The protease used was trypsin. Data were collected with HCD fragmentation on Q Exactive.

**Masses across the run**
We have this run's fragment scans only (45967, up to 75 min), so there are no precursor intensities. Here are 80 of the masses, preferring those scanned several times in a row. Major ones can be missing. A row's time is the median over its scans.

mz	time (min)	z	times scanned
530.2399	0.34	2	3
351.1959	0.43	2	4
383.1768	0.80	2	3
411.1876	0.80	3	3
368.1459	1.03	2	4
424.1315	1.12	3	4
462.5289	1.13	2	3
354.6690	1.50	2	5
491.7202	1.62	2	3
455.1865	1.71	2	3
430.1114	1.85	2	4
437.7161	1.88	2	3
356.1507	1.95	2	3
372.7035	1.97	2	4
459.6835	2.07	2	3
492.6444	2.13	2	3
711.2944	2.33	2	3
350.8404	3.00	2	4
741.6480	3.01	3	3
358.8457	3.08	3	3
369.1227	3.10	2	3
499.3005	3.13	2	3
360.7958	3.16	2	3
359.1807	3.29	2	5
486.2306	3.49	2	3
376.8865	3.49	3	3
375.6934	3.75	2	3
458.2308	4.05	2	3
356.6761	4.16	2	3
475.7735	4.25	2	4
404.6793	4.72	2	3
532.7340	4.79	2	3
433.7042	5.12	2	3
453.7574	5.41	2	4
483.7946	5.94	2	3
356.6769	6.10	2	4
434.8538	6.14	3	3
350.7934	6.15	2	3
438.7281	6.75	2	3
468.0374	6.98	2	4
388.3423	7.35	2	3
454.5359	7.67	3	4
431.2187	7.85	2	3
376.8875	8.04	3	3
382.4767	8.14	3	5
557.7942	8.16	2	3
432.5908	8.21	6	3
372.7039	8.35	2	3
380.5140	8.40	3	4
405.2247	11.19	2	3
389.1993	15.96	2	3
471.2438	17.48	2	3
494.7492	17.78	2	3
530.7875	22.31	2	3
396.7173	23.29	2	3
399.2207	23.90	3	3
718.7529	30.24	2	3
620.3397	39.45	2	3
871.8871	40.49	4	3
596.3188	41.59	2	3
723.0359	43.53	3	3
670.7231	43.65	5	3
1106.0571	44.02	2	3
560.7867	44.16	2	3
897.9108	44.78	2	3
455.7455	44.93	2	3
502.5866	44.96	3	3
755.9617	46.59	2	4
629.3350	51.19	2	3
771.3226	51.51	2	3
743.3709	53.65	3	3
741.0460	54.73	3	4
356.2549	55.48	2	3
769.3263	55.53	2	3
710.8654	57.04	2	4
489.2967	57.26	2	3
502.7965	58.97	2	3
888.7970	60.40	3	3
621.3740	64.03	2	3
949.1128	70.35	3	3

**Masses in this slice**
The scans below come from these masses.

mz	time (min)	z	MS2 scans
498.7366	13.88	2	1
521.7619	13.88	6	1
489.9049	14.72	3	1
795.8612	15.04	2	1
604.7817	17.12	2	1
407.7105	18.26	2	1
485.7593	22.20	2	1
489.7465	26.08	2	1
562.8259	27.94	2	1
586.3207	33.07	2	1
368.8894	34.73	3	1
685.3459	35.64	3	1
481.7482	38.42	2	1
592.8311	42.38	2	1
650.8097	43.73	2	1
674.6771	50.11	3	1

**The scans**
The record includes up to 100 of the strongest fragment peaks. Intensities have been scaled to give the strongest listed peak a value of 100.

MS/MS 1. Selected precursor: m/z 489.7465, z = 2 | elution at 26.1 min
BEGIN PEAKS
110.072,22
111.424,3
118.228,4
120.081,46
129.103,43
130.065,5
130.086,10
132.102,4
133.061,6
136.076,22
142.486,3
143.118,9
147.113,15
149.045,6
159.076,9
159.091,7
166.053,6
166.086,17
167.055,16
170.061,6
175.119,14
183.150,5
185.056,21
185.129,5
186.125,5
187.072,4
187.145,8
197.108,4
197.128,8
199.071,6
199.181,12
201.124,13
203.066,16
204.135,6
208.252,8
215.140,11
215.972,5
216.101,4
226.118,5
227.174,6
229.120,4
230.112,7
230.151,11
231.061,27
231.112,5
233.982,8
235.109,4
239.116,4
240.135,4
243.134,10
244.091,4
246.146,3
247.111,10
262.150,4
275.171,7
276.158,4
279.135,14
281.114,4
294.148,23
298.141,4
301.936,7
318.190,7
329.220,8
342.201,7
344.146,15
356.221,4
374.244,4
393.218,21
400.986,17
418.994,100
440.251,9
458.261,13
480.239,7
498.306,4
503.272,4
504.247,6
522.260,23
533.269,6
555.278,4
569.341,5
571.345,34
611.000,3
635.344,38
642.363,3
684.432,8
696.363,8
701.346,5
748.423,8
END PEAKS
Annotated peaks: 147.11 is y1; 294.15 is y2; 393.22 is y3; 522.26 is y4; 635.34 is y5; 748.42 is y6; 231.06 is b2; 344.15 is b3; 129.10 is y1-18; 130.09 is y1-17; 230.15 is y2-64; 329.22 is y3-64; 458.26 is y4-64; 504.25 is y4-18; 571.35 is y5-64; 684.43 is y6-64; 203.07 is a2; 342.20 is int(DII); 356.22 is int(IIE)
Proposed peptide: DDIIEVM[+15.9949]K [99%]

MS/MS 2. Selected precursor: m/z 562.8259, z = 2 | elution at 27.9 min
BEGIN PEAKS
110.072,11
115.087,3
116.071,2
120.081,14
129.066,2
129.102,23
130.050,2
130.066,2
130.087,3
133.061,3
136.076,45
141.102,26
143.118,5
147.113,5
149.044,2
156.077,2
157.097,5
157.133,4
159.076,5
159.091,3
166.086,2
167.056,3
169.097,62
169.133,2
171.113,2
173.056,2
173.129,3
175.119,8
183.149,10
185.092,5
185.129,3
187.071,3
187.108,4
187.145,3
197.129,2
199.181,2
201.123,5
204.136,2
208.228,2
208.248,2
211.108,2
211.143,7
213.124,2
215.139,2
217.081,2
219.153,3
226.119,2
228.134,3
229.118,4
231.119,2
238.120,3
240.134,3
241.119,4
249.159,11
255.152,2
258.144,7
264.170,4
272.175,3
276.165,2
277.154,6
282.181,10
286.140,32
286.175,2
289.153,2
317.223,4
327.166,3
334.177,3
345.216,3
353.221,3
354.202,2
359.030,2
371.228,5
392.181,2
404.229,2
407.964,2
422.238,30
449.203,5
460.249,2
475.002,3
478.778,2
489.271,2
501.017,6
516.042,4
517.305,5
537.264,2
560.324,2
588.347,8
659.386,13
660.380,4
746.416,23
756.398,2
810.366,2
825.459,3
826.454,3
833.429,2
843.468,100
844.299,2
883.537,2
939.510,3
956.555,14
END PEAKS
Annotated peaks: 175.12 is y1; 276.17 is y2; 404.23 is y3; 517.31 is y4; 588.35 is y5; 659.39 is y6; 746.42 is y7; 843.47 is y8; 422.24 is y8(2+); 956.56 is y9; 478.78 is y9(2+); 169.10 is b2; 282.18 is b3; 825.46 is y8-18; 264.17 is b3-18; 141.10 is a2; 157.10 is int(PS-28); 157.13 is int(AL-28); 159.08 is int(SA); 183.15 is int(PL-28); 185.09 is int(PS); 185.13 is int(AL); 211.14 is int(PL); 327.17 is int(PSAA)
Proposed peptide: APLPSAALQTR [99%]

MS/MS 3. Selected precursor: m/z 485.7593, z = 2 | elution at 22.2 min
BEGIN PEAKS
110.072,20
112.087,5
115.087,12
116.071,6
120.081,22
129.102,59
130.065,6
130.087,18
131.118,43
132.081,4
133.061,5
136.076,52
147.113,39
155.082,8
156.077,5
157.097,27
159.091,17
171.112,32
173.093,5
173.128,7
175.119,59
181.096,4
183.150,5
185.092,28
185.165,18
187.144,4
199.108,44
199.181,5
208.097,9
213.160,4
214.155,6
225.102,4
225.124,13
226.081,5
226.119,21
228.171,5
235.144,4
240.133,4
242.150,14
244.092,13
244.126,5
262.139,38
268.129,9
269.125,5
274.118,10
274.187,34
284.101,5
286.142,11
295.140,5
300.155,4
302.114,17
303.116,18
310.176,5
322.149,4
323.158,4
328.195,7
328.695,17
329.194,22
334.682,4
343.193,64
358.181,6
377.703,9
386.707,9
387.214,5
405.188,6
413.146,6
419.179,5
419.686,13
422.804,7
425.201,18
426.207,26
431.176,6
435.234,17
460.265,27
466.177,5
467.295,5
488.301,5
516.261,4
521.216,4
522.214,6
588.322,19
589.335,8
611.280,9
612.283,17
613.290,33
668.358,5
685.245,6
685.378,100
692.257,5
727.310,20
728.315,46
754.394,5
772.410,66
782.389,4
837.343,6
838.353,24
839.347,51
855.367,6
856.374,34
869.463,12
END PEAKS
Annotated peaks: 175.12 is y1; 274.19 is y2; 460.27 is y3; 588.32 is y4; 685.38 is y5; 343.19 is y5(2+); 772.41 is y6; 386.71 is y6(2+); 869.46 is y7; 435.23 is y7(2+); 199.11 is b2; 286.14 is b3; 668.36 is y5-17; 334.68 is y5-17(2+); 754.39 is y6-18; 377.70 is y6-18(2+); 181.10 is b2-18; 268.13 is b3-18; 171.11 is a2; 112.09 is imm R-17; 159.09 is imm W
Proposed peptide: TPSPQWVR [99%]

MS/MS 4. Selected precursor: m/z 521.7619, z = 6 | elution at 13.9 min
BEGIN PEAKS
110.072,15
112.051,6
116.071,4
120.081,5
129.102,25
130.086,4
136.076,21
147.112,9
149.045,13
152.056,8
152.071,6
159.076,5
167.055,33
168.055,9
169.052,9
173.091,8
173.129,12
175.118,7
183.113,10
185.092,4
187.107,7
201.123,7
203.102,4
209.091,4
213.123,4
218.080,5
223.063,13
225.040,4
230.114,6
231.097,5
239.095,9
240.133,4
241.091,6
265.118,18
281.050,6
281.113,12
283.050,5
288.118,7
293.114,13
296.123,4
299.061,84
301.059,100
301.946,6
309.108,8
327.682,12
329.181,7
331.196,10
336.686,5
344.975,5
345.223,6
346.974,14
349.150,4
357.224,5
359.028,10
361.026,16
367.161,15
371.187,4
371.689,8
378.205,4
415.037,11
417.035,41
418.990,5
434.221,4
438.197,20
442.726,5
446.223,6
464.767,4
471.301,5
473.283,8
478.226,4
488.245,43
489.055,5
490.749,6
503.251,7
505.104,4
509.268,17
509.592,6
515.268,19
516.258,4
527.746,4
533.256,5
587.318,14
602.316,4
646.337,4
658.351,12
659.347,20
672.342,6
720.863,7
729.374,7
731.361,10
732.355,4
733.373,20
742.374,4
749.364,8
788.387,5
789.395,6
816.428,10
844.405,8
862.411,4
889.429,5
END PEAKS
Annotated peaks: none
Proposed peptide: unknown

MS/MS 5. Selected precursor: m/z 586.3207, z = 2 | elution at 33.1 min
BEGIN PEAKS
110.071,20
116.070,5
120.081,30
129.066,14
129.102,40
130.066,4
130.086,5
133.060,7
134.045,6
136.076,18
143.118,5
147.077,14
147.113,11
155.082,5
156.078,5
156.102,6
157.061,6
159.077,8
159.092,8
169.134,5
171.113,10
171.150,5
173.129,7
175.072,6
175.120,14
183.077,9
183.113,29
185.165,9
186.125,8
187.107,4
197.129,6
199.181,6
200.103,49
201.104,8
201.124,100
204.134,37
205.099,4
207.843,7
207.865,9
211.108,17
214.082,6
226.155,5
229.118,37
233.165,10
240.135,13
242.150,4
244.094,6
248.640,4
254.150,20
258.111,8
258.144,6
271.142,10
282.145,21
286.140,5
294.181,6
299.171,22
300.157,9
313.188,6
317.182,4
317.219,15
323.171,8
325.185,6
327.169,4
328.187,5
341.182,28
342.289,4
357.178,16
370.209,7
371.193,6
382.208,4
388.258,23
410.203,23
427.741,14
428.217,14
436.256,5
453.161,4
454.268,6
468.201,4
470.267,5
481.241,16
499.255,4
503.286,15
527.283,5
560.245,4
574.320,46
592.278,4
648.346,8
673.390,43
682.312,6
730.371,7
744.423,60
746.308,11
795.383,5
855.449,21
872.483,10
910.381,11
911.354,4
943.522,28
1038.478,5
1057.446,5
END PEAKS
Annotated peaks: 147.11 is y1; 204.13 is y2; 317.22 is y3; 388.26 is y4; 503.29 is y5; 574.32 is y6; 673.39 is y7; 744.42 is y8; 872.48 is y9; 943.52 is y10; 229.12 is b2; 300.16 is b3; 428.22 is b4; 499.26 is b5; 129.10 is y1-18; 130.09 is y1-17; 186.13 is y2-18; 187.11 is y2-17; 855.45 is y9-17; 427.74 is y9-18(2+); 211.11 is b2-18; 282.15 is b3-18; 410.20 is b4-18; 481.24 is b5-18; 201.12 is a2; 143.12 is int(VA-28); 171.11 is int(VA); 200.10 is int(AQ); 242.15 is int(AVA); 258.11 is int(ADA); 271.14 is int(AQA); 286.14 is int(VAD); 299.17 is int(VAQ); 357.18 is int(AVAD); 370.21 is int(VAQA); 371.19 is int(ADAI)
Proposed peptide: EVAQAVADAIGK [99%]

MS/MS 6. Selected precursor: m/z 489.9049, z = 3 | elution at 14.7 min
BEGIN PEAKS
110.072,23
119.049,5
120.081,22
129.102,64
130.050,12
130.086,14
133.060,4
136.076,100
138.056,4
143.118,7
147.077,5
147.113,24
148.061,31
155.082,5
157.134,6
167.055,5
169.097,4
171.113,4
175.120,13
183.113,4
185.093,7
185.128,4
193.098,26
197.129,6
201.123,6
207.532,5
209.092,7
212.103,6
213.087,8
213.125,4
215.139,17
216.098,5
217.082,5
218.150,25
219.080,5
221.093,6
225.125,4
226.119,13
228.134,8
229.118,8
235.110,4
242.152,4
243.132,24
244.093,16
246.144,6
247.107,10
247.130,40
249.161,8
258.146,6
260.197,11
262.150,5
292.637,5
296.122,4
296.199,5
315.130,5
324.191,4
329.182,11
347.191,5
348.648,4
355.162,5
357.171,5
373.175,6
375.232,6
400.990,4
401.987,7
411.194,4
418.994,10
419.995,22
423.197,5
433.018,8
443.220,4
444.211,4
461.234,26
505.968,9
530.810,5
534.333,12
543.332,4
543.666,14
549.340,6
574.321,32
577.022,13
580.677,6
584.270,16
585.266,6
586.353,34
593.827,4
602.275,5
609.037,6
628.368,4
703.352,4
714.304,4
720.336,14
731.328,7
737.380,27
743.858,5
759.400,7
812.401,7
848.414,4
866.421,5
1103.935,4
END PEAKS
Annotated peaks: 147.11 is y1; 218.15 is y2; 347.19 is y3; 461.23 is y4; 574.32 is y5; 737.38 is y6; 866.42 is y7; 373.18 is b3; 602.28 is b5; 731.33 is b6; 129.10 is y1-18; 130.09 is y1-17; 201.12 is y2-17; 329.18 is y3-18; 443.22 is y4-18; 444.21 is y4-17; 848.41 is y7-18; 226.12 is b2-18; 355.16 is b3-18; 584.27 is b5-18; 292.64 is b5-18(2+); 714.30 is b6-17; 315.13 is int(NEA); 136.08 is imm Y
Proposed peptide: KDEQTEYLNEAK [99%]

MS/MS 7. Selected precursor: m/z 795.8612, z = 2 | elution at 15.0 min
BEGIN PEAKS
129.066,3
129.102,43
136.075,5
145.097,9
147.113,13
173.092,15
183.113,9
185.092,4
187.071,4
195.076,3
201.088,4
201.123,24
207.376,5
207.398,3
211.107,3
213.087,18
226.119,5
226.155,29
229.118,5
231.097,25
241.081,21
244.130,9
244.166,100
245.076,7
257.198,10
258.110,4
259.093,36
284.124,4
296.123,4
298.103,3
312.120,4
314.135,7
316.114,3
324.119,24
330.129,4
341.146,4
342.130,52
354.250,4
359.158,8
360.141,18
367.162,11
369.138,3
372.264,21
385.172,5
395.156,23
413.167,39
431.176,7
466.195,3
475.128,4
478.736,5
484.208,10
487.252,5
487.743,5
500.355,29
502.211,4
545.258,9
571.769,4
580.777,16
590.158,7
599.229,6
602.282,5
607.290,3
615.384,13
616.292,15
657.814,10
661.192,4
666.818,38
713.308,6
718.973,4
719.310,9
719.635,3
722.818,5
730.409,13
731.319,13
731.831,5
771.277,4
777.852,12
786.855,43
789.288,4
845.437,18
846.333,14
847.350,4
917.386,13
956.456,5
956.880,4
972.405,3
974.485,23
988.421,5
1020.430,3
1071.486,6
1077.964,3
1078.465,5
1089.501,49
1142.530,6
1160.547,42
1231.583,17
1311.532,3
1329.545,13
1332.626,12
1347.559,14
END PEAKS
Annotated peaks: 147.11 is y1; 244.17 is y2; 372.26 is y3; 500.36 is y4; 615.38 is y5; 730.41 is y6; 845.44 is y7; 974.49 is y8; 487.74 is y8(2+); 1089.50 is y9; 545.26 is y9(2+); 1160.55 is y10; 580.78 is y10(2+); 1231.58 is y11; 616.29 is y11(2+); 1332.63 is y12; 666.82 is y12(2+); 259.09 is b2; 360.14 is b3; 431.18 is b4; 502.21 is b5; 1347.56 is b12; 129.10 is y1-18; 226.16 is y2-18; 354.25 is y3-18; 478.74 is y8-18(2+); 1071.49 is y9-18; 1142.53 is y10-18; 571.77 is y10-18(2+); 607.29 is y11-18(2+); 657.81 is y12-18(2+); 241.08 is b2-18; 342.13 is b3-18; 413.17 is b4-18; 484.21 is b5-18; 599.23 is b6-18; 1329.55 is b12-18; 231.10 is a2; 786.86 is precursor-18(2+); 145.10 is int(TA-28); 173.09 is int(TA); 187.07 is int(AD); 244.13 is int(DK); 245.08 is int(DE); 257.20 is int(KK); 258.11 is int(AAD); 298.10 is int(ADE-18); 316.11 is int(ADE); 359.16 is int(DDK); 475.13 is int(DEDD); 487.25 is int(DDKK)
Proposed peptide: EETAADEDDDKKPK [99%]

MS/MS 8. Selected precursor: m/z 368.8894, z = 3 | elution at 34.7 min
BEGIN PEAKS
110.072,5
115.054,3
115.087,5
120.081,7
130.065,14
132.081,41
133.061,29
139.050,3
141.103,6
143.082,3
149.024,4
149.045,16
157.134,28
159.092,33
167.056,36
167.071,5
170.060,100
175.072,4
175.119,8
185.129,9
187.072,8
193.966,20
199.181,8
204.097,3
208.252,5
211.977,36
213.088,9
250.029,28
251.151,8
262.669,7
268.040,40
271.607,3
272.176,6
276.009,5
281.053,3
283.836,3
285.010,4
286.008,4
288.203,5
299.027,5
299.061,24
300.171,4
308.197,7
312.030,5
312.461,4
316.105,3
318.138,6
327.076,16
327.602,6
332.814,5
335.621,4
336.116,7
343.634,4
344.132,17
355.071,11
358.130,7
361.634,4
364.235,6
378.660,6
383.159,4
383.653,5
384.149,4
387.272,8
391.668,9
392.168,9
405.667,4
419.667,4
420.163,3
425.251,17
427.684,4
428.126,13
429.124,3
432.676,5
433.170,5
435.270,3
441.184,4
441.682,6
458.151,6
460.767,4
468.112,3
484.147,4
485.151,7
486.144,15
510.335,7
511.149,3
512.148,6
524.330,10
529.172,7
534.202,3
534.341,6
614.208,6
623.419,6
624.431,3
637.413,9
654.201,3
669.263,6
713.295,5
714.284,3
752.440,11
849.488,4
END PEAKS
Annotated peaks: 175.12 is y1; 288.20 is y2; 387.27 is y3; 524.33 is y4; 262.67 is y4(2+); 637.41 is y5; 752.44 is y6; 849.49 is y7; 425.25 is y7(2+); 283.84 is y7(3+); 460.77 is y8(2+); 185.13 is b2; 157.13 is a2; 110.07 is imm H
Proposed peptide: ALAPDLHVLR [90%]

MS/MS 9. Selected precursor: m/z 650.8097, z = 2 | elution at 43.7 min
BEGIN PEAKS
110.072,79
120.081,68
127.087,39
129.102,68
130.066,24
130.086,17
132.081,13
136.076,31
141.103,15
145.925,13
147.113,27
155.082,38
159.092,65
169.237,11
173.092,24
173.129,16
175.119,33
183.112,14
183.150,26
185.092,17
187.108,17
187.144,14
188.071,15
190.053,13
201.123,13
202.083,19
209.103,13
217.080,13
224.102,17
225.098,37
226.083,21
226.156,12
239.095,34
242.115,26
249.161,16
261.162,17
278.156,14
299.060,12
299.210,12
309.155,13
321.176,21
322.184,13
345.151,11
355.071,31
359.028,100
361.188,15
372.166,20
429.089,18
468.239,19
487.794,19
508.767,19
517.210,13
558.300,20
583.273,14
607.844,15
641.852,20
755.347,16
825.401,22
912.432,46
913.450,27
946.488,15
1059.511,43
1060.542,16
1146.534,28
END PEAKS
Annotated peaks: 147.11 is y1; 321.18 is y3; 583.27 is y5; 825.40 is y7; 912.43 is y8; 1059.51 is y9; 1146.53 is y10; 155.08 is b2; 242.12 is b3; 129.10 is y1-18; 130.09 is y1-17; 224.10 is b3-18; 127.09 is a2; 120.08 is imm F
Proposed peptide: GPSFSLEDFSSK [99%]

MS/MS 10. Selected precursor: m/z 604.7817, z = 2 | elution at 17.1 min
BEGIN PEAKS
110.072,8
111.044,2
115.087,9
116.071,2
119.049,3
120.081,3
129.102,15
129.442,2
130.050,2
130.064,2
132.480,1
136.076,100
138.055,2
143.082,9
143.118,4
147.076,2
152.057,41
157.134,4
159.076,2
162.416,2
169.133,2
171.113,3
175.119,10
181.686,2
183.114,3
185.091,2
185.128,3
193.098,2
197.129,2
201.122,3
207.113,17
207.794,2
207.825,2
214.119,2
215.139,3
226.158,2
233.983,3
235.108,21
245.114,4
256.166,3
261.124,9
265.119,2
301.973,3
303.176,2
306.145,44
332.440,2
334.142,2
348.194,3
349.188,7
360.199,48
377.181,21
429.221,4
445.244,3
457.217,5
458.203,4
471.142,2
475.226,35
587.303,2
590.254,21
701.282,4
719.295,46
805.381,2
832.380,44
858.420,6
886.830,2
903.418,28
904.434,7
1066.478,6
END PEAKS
Annotated peaks: 175.12 is y1; 303.18 is y2; 360.20 is y3; 475.23 is y4; 590.25 is y5; 719.30 is y6; 832.38 is y7; 903.42 is y8; 1066.48 is y9; 143.08 is b2; 306.15 is b3; 377.18 is b4; 457.22 is y4-18; 458.20 is y4-17; 701.28 is y6-18; 115.09 is a2; 349.19 is a4; 157.13 is int(AI-28); 185.13 is int(AI); 207.11 is int(AY-28); 235.11 is int(AY); 348.19 is int(YAI); 136.08 is imm Y
Proposed peptide: AAYAIEDN[+0.9840]GQR [99%]

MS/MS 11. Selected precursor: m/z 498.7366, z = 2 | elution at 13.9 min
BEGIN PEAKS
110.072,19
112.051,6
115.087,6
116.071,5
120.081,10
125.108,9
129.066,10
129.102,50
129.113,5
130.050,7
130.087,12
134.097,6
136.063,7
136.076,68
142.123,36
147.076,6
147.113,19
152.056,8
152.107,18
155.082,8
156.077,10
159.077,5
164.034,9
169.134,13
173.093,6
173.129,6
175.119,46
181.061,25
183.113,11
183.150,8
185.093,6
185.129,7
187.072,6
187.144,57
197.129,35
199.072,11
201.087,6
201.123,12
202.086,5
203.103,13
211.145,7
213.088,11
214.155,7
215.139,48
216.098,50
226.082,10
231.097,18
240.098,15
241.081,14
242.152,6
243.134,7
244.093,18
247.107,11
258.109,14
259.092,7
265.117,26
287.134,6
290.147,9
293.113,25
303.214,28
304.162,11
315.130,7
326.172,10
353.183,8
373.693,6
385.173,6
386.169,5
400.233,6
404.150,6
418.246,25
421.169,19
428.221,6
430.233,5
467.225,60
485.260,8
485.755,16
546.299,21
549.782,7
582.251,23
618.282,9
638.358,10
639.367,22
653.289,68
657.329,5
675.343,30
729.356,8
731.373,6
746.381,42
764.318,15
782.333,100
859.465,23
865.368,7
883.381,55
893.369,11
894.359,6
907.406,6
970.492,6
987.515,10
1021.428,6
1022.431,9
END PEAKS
Annotated peaks: 175.12 is y1; 304.16 is y2; 467.23 is y3; 582.25 is y4; 653.29 is y5; 782.33 is y6; 883.38 is y7; 215.14 is b2; 287.13 is y2-17; 764.32 is y6-18; 865.37 is y7-18; 197.13 is b2-18; 326.17 is b3-18; 187.14 is a2; 129.11 is imm R; 136.08 is imm Y
Proposed peptide: LTEADYER [99%]

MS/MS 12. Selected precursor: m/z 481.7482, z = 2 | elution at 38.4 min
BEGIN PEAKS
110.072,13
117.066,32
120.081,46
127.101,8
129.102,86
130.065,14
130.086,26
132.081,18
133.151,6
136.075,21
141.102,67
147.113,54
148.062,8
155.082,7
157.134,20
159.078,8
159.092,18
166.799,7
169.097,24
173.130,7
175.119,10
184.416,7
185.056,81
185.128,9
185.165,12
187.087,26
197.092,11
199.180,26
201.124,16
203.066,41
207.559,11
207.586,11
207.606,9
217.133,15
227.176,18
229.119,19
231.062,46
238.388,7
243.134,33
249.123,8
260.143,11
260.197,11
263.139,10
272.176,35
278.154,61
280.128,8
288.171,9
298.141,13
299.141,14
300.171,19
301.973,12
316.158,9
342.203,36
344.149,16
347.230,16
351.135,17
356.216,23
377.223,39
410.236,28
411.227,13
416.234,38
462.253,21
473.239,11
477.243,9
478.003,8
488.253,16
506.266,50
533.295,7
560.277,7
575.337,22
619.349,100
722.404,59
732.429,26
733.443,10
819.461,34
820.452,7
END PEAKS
Against scan 1, this peptide measures about 16.00 Da lighter. Shared peaks include that scan's b2, b3 and y1. Moved by the same mass: scan 1's y2 to 278.15, y3 to 377.22, y4 to 506.27, y5 to 619.35, y6 to 732.43.
Annotated peaks: 147.11 is y1; 278.15 is y2; 377.22 is y3; 506.27 is y4; 619.35 is y5; 732.43 is y6; 231.06 is b2; 344.15 is b3; 129.10 is y1-18; 130.09 is y1-17; 260.14 is y2-18; 488.25 is y4-18; 203.07 is a2; 473.24 is precursor-17(2+); 342.20 is int(DII); 356.22 is int(IIE)
Proposed peptide: DDIIEVMK [99%]

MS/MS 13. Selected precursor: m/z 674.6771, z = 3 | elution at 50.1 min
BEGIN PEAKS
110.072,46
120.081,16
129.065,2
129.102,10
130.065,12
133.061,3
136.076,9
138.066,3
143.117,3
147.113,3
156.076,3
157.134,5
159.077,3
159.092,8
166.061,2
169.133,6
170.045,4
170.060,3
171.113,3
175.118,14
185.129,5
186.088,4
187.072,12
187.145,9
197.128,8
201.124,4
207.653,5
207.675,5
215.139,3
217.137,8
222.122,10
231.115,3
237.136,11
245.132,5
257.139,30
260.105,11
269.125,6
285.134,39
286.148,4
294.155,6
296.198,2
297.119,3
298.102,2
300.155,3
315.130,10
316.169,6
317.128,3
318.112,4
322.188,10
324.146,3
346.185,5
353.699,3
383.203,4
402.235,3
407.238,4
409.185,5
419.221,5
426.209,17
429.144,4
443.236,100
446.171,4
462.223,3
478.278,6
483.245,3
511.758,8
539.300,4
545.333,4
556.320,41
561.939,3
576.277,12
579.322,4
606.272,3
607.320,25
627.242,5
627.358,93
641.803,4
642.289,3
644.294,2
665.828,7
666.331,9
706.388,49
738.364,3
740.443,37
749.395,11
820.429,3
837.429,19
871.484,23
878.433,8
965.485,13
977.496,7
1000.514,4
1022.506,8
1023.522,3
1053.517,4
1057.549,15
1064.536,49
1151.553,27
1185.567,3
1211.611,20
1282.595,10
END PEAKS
Annotated peaks: 175.12 is y1; 346.19 is y3; 443.24 is y4; 222.12 is y4(2+); 556.32 is y5; 627.36 is y6; 740.44 is y7; 871.48 is y8; 1000.51 is y9; 1057.55 is y10; 237.14 is b2; 294.16 is b3; 407.24 is b4; 478.28 is b5; 607.32 is b6; 706.39 is b7; 353.70 is b7(2+); 837.43 is b8; 419.22 is b8(2+); 965.49 is b9; 483.25 is b9(2+); 1022.51 is b10; 511.76 is b10(2+); 1151.55 is b11; 576.28 is b11(2+); 1282.60 is b12; 641.80 is b12(2+); 426.21 is y4-17; 539.30 is y5-17; 579.32 is a6; 143.12 is int(GL-28); 157.13 is int(LA-28); 159.08 is int(GE-28); 171.11 is int(GL); 185.13 is int(LA); 186.09 is int(QG); 187.07 is int(GE); 217.14 is int(MI-28); 231.12 is int(VM); 245.13 is int(MI); 260.11 is int(MQ); 269.13 is int(PGN); 297.12 is int(QGE-18); 300.16 is int(AEV); 315.13 is int(QGE); 316.17 is int(MIA); 317.13 is int(MQG); 318.11 is int(GEM); 446.17 is int(MQGE); 110.07 is imm H
Proposed peptide: VHGLAEVMQGEMIALPGNR [90%]

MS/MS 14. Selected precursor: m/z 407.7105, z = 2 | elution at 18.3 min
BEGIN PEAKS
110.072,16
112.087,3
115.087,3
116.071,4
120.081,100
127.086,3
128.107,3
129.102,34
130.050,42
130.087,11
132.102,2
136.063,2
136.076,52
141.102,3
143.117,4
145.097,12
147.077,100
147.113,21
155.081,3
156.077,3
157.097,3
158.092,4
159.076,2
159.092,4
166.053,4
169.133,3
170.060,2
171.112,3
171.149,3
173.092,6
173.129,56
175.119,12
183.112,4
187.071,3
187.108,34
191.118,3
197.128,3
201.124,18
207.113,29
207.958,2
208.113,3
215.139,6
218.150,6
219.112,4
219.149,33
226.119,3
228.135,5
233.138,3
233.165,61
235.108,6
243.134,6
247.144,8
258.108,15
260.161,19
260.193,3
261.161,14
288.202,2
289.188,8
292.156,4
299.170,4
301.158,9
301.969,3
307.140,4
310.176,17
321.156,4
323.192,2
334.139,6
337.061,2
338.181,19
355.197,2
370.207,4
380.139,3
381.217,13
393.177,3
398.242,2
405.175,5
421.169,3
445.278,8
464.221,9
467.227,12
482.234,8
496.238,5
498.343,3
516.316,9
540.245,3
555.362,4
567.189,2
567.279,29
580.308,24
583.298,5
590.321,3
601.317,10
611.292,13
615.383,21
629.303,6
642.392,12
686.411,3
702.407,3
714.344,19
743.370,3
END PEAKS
Annotated peaks: 147.11 is y1; 310.18 is y2; 381.22 is y3; 496.24 is y4; 567.28 is y5; 714.34 is y6; 247.14 is b2; 129.10 is y1-18; 130.09 is y1-17; 219.15 is a2; 258.11 is int(ADA); 334.14 is int(FAD); 405.18 is int(FADA); 421.17 is int(ADAY); 120.08 is imm F; 136.08 is imm Y
Proposed peptide: VFADAYK as its M+1 isotope [95%]

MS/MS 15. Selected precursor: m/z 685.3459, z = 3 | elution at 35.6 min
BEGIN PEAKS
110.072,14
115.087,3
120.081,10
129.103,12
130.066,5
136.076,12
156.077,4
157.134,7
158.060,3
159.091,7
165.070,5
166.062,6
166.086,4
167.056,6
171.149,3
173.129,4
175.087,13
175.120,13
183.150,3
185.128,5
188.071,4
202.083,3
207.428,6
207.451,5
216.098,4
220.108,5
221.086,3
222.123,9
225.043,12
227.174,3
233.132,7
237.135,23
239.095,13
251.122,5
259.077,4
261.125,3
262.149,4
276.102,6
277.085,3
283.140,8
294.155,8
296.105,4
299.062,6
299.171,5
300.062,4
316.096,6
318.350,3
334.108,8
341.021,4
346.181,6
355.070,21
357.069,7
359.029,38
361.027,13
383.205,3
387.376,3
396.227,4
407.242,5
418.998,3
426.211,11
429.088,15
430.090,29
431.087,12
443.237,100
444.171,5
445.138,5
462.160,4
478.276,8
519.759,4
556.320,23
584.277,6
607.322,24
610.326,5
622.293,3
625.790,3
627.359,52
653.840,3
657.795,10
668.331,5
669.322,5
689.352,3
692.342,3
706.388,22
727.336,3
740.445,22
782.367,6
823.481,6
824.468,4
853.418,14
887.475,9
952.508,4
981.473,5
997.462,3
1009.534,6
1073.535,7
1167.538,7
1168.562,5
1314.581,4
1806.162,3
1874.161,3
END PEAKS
Compared with scan 13, the neutral mass is about 32.01 Da heavier. The peaks in common include scan 13's b7, y1, y3, y4, y4(2+), y5, y6 and y7. Shifted by that mass, divided by the ion's charge: that scan's b12 to 1314.58, b12(2+) to 657.80.
Annotated peaks: 175.12 is y1; 346.18 is y3; 443.24 is y4; 222.12 is y4(2+); 556.32 is y5; 627.36 is y6; 740.45 is y7; 887.48 is y8; 1073.54 is y10; 237.14 is b2; 294.16 is b3; 407.24 is b4; 478.28 is b5; 607.32 is b6; 706.39 is b7; 853.42 is b8; 981.47 is b9; 519.76 is b10(2+); 1167.54 is b11; 584.28 is b11(2+); 1314.58 is b12; 657.80 is b12(2+); 426.21 is y4-17; 610.33 is y6-17; 823.48 is y8-64; 157.13 is int(LA-28); 185.13 is int(LA); 233.13 is int(M[+15.9949]I-28); 259.08 is int(EM[+15.9949]-18); 261.13 is int(M[+15.9949]I); 276.10 is int(M[+15.9949]Q); 277.09 is int(EM[+15.9949]); 316.10 is int(GEM[+15.9949]-18); 334.11 is int(GEM[+15.9949]); 110.07 is imm H
Proposed peptide: VHGLAEVM[+15.9949]QGEM[+15.9949]IALPGNR [99%]

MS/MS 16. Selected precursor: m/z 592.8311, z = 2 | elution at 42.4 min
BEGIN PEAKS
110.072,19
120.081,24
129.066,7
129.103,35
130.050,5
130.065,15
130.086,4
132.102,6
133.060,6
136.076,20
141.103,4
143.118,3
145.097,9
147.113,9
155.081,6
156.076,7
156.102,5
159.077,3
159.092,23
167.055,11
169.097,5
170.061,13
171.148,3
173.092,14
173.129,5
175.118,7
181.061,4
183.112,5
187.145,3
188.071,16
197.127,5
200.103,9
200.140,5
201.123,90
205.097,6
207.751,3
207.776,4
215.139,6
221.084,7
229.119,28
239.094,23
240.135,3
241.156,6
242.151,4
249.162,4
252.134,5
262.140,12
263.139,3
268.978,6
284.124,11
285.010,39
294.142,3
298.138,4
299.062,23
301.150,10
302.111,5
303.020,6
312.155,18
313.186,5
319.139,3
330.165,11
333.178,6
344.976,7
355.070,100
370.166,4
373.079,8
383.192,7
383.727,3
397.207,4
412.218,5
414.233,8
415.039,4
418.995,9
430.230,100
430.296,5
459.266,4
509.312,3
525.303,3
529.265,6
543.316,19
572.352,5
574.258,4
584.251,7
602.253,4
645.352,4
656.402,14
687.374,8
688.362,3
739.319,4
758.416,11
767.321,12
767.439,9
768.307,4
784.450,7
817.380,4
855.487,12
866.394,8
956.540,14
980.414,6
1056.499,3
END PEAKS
Annotated peaks: 147.11 is y1; 262.14 is y2; 333.18 is y3; 430.23 is y4; 543.32 is y5; 656.40 is y6; 784.45 is y7; 855.49 is y8; 956.54 is y9; 229.12 is b2; 330.17 is b3; 529.27 is b5; 129.10 is y1-18; 130.09 is y1-17; 412.22 is y4-18; 525.30 is y5-18; 767.44 is y7-17; 383.73 is y7-18(2+); 312.16 is b3-18; 383.19 is b4-18; 201.12 is a2; 284.12 is int(PAD); 301.15 is int(TAQ); 313.19 is int(AQL); 397.21 is int(LPAD); 414.23 is int(ITAQ)
Proposed peptide: DITAQLLPADK [99%]

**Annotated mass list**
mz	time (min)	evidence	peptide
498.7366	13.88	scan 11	LTEADYER
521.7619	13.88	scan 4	unknown
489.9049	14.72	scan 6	KDEQTEYLNEAK
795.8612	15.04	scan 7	EETAADEDDDKKPK
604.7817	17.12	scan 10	AAYAIEDN[+0.9840]GQR
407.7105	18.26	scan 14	VFADAYK as its M+1 isotope
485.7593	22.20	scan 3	TPSPQWVR
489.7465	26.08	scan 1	DDIIEVM[+15.9949]K
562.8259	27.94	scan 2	APLPSAALQTR
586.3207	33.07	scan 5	EVAQAVADAIGK
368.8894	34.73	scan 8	ALAPDLHVLR
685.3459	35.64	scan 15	VHGLAEVM[+15.9949]QGEM[+15.9949]IALPGNR
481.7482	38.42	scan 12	DDIIEVMK
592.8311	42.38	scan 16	DITAQLLPADK
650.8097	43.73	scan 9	GPSFSLEDFSSK
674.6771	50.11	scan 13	VHGLAEVMQGEMIALPGNR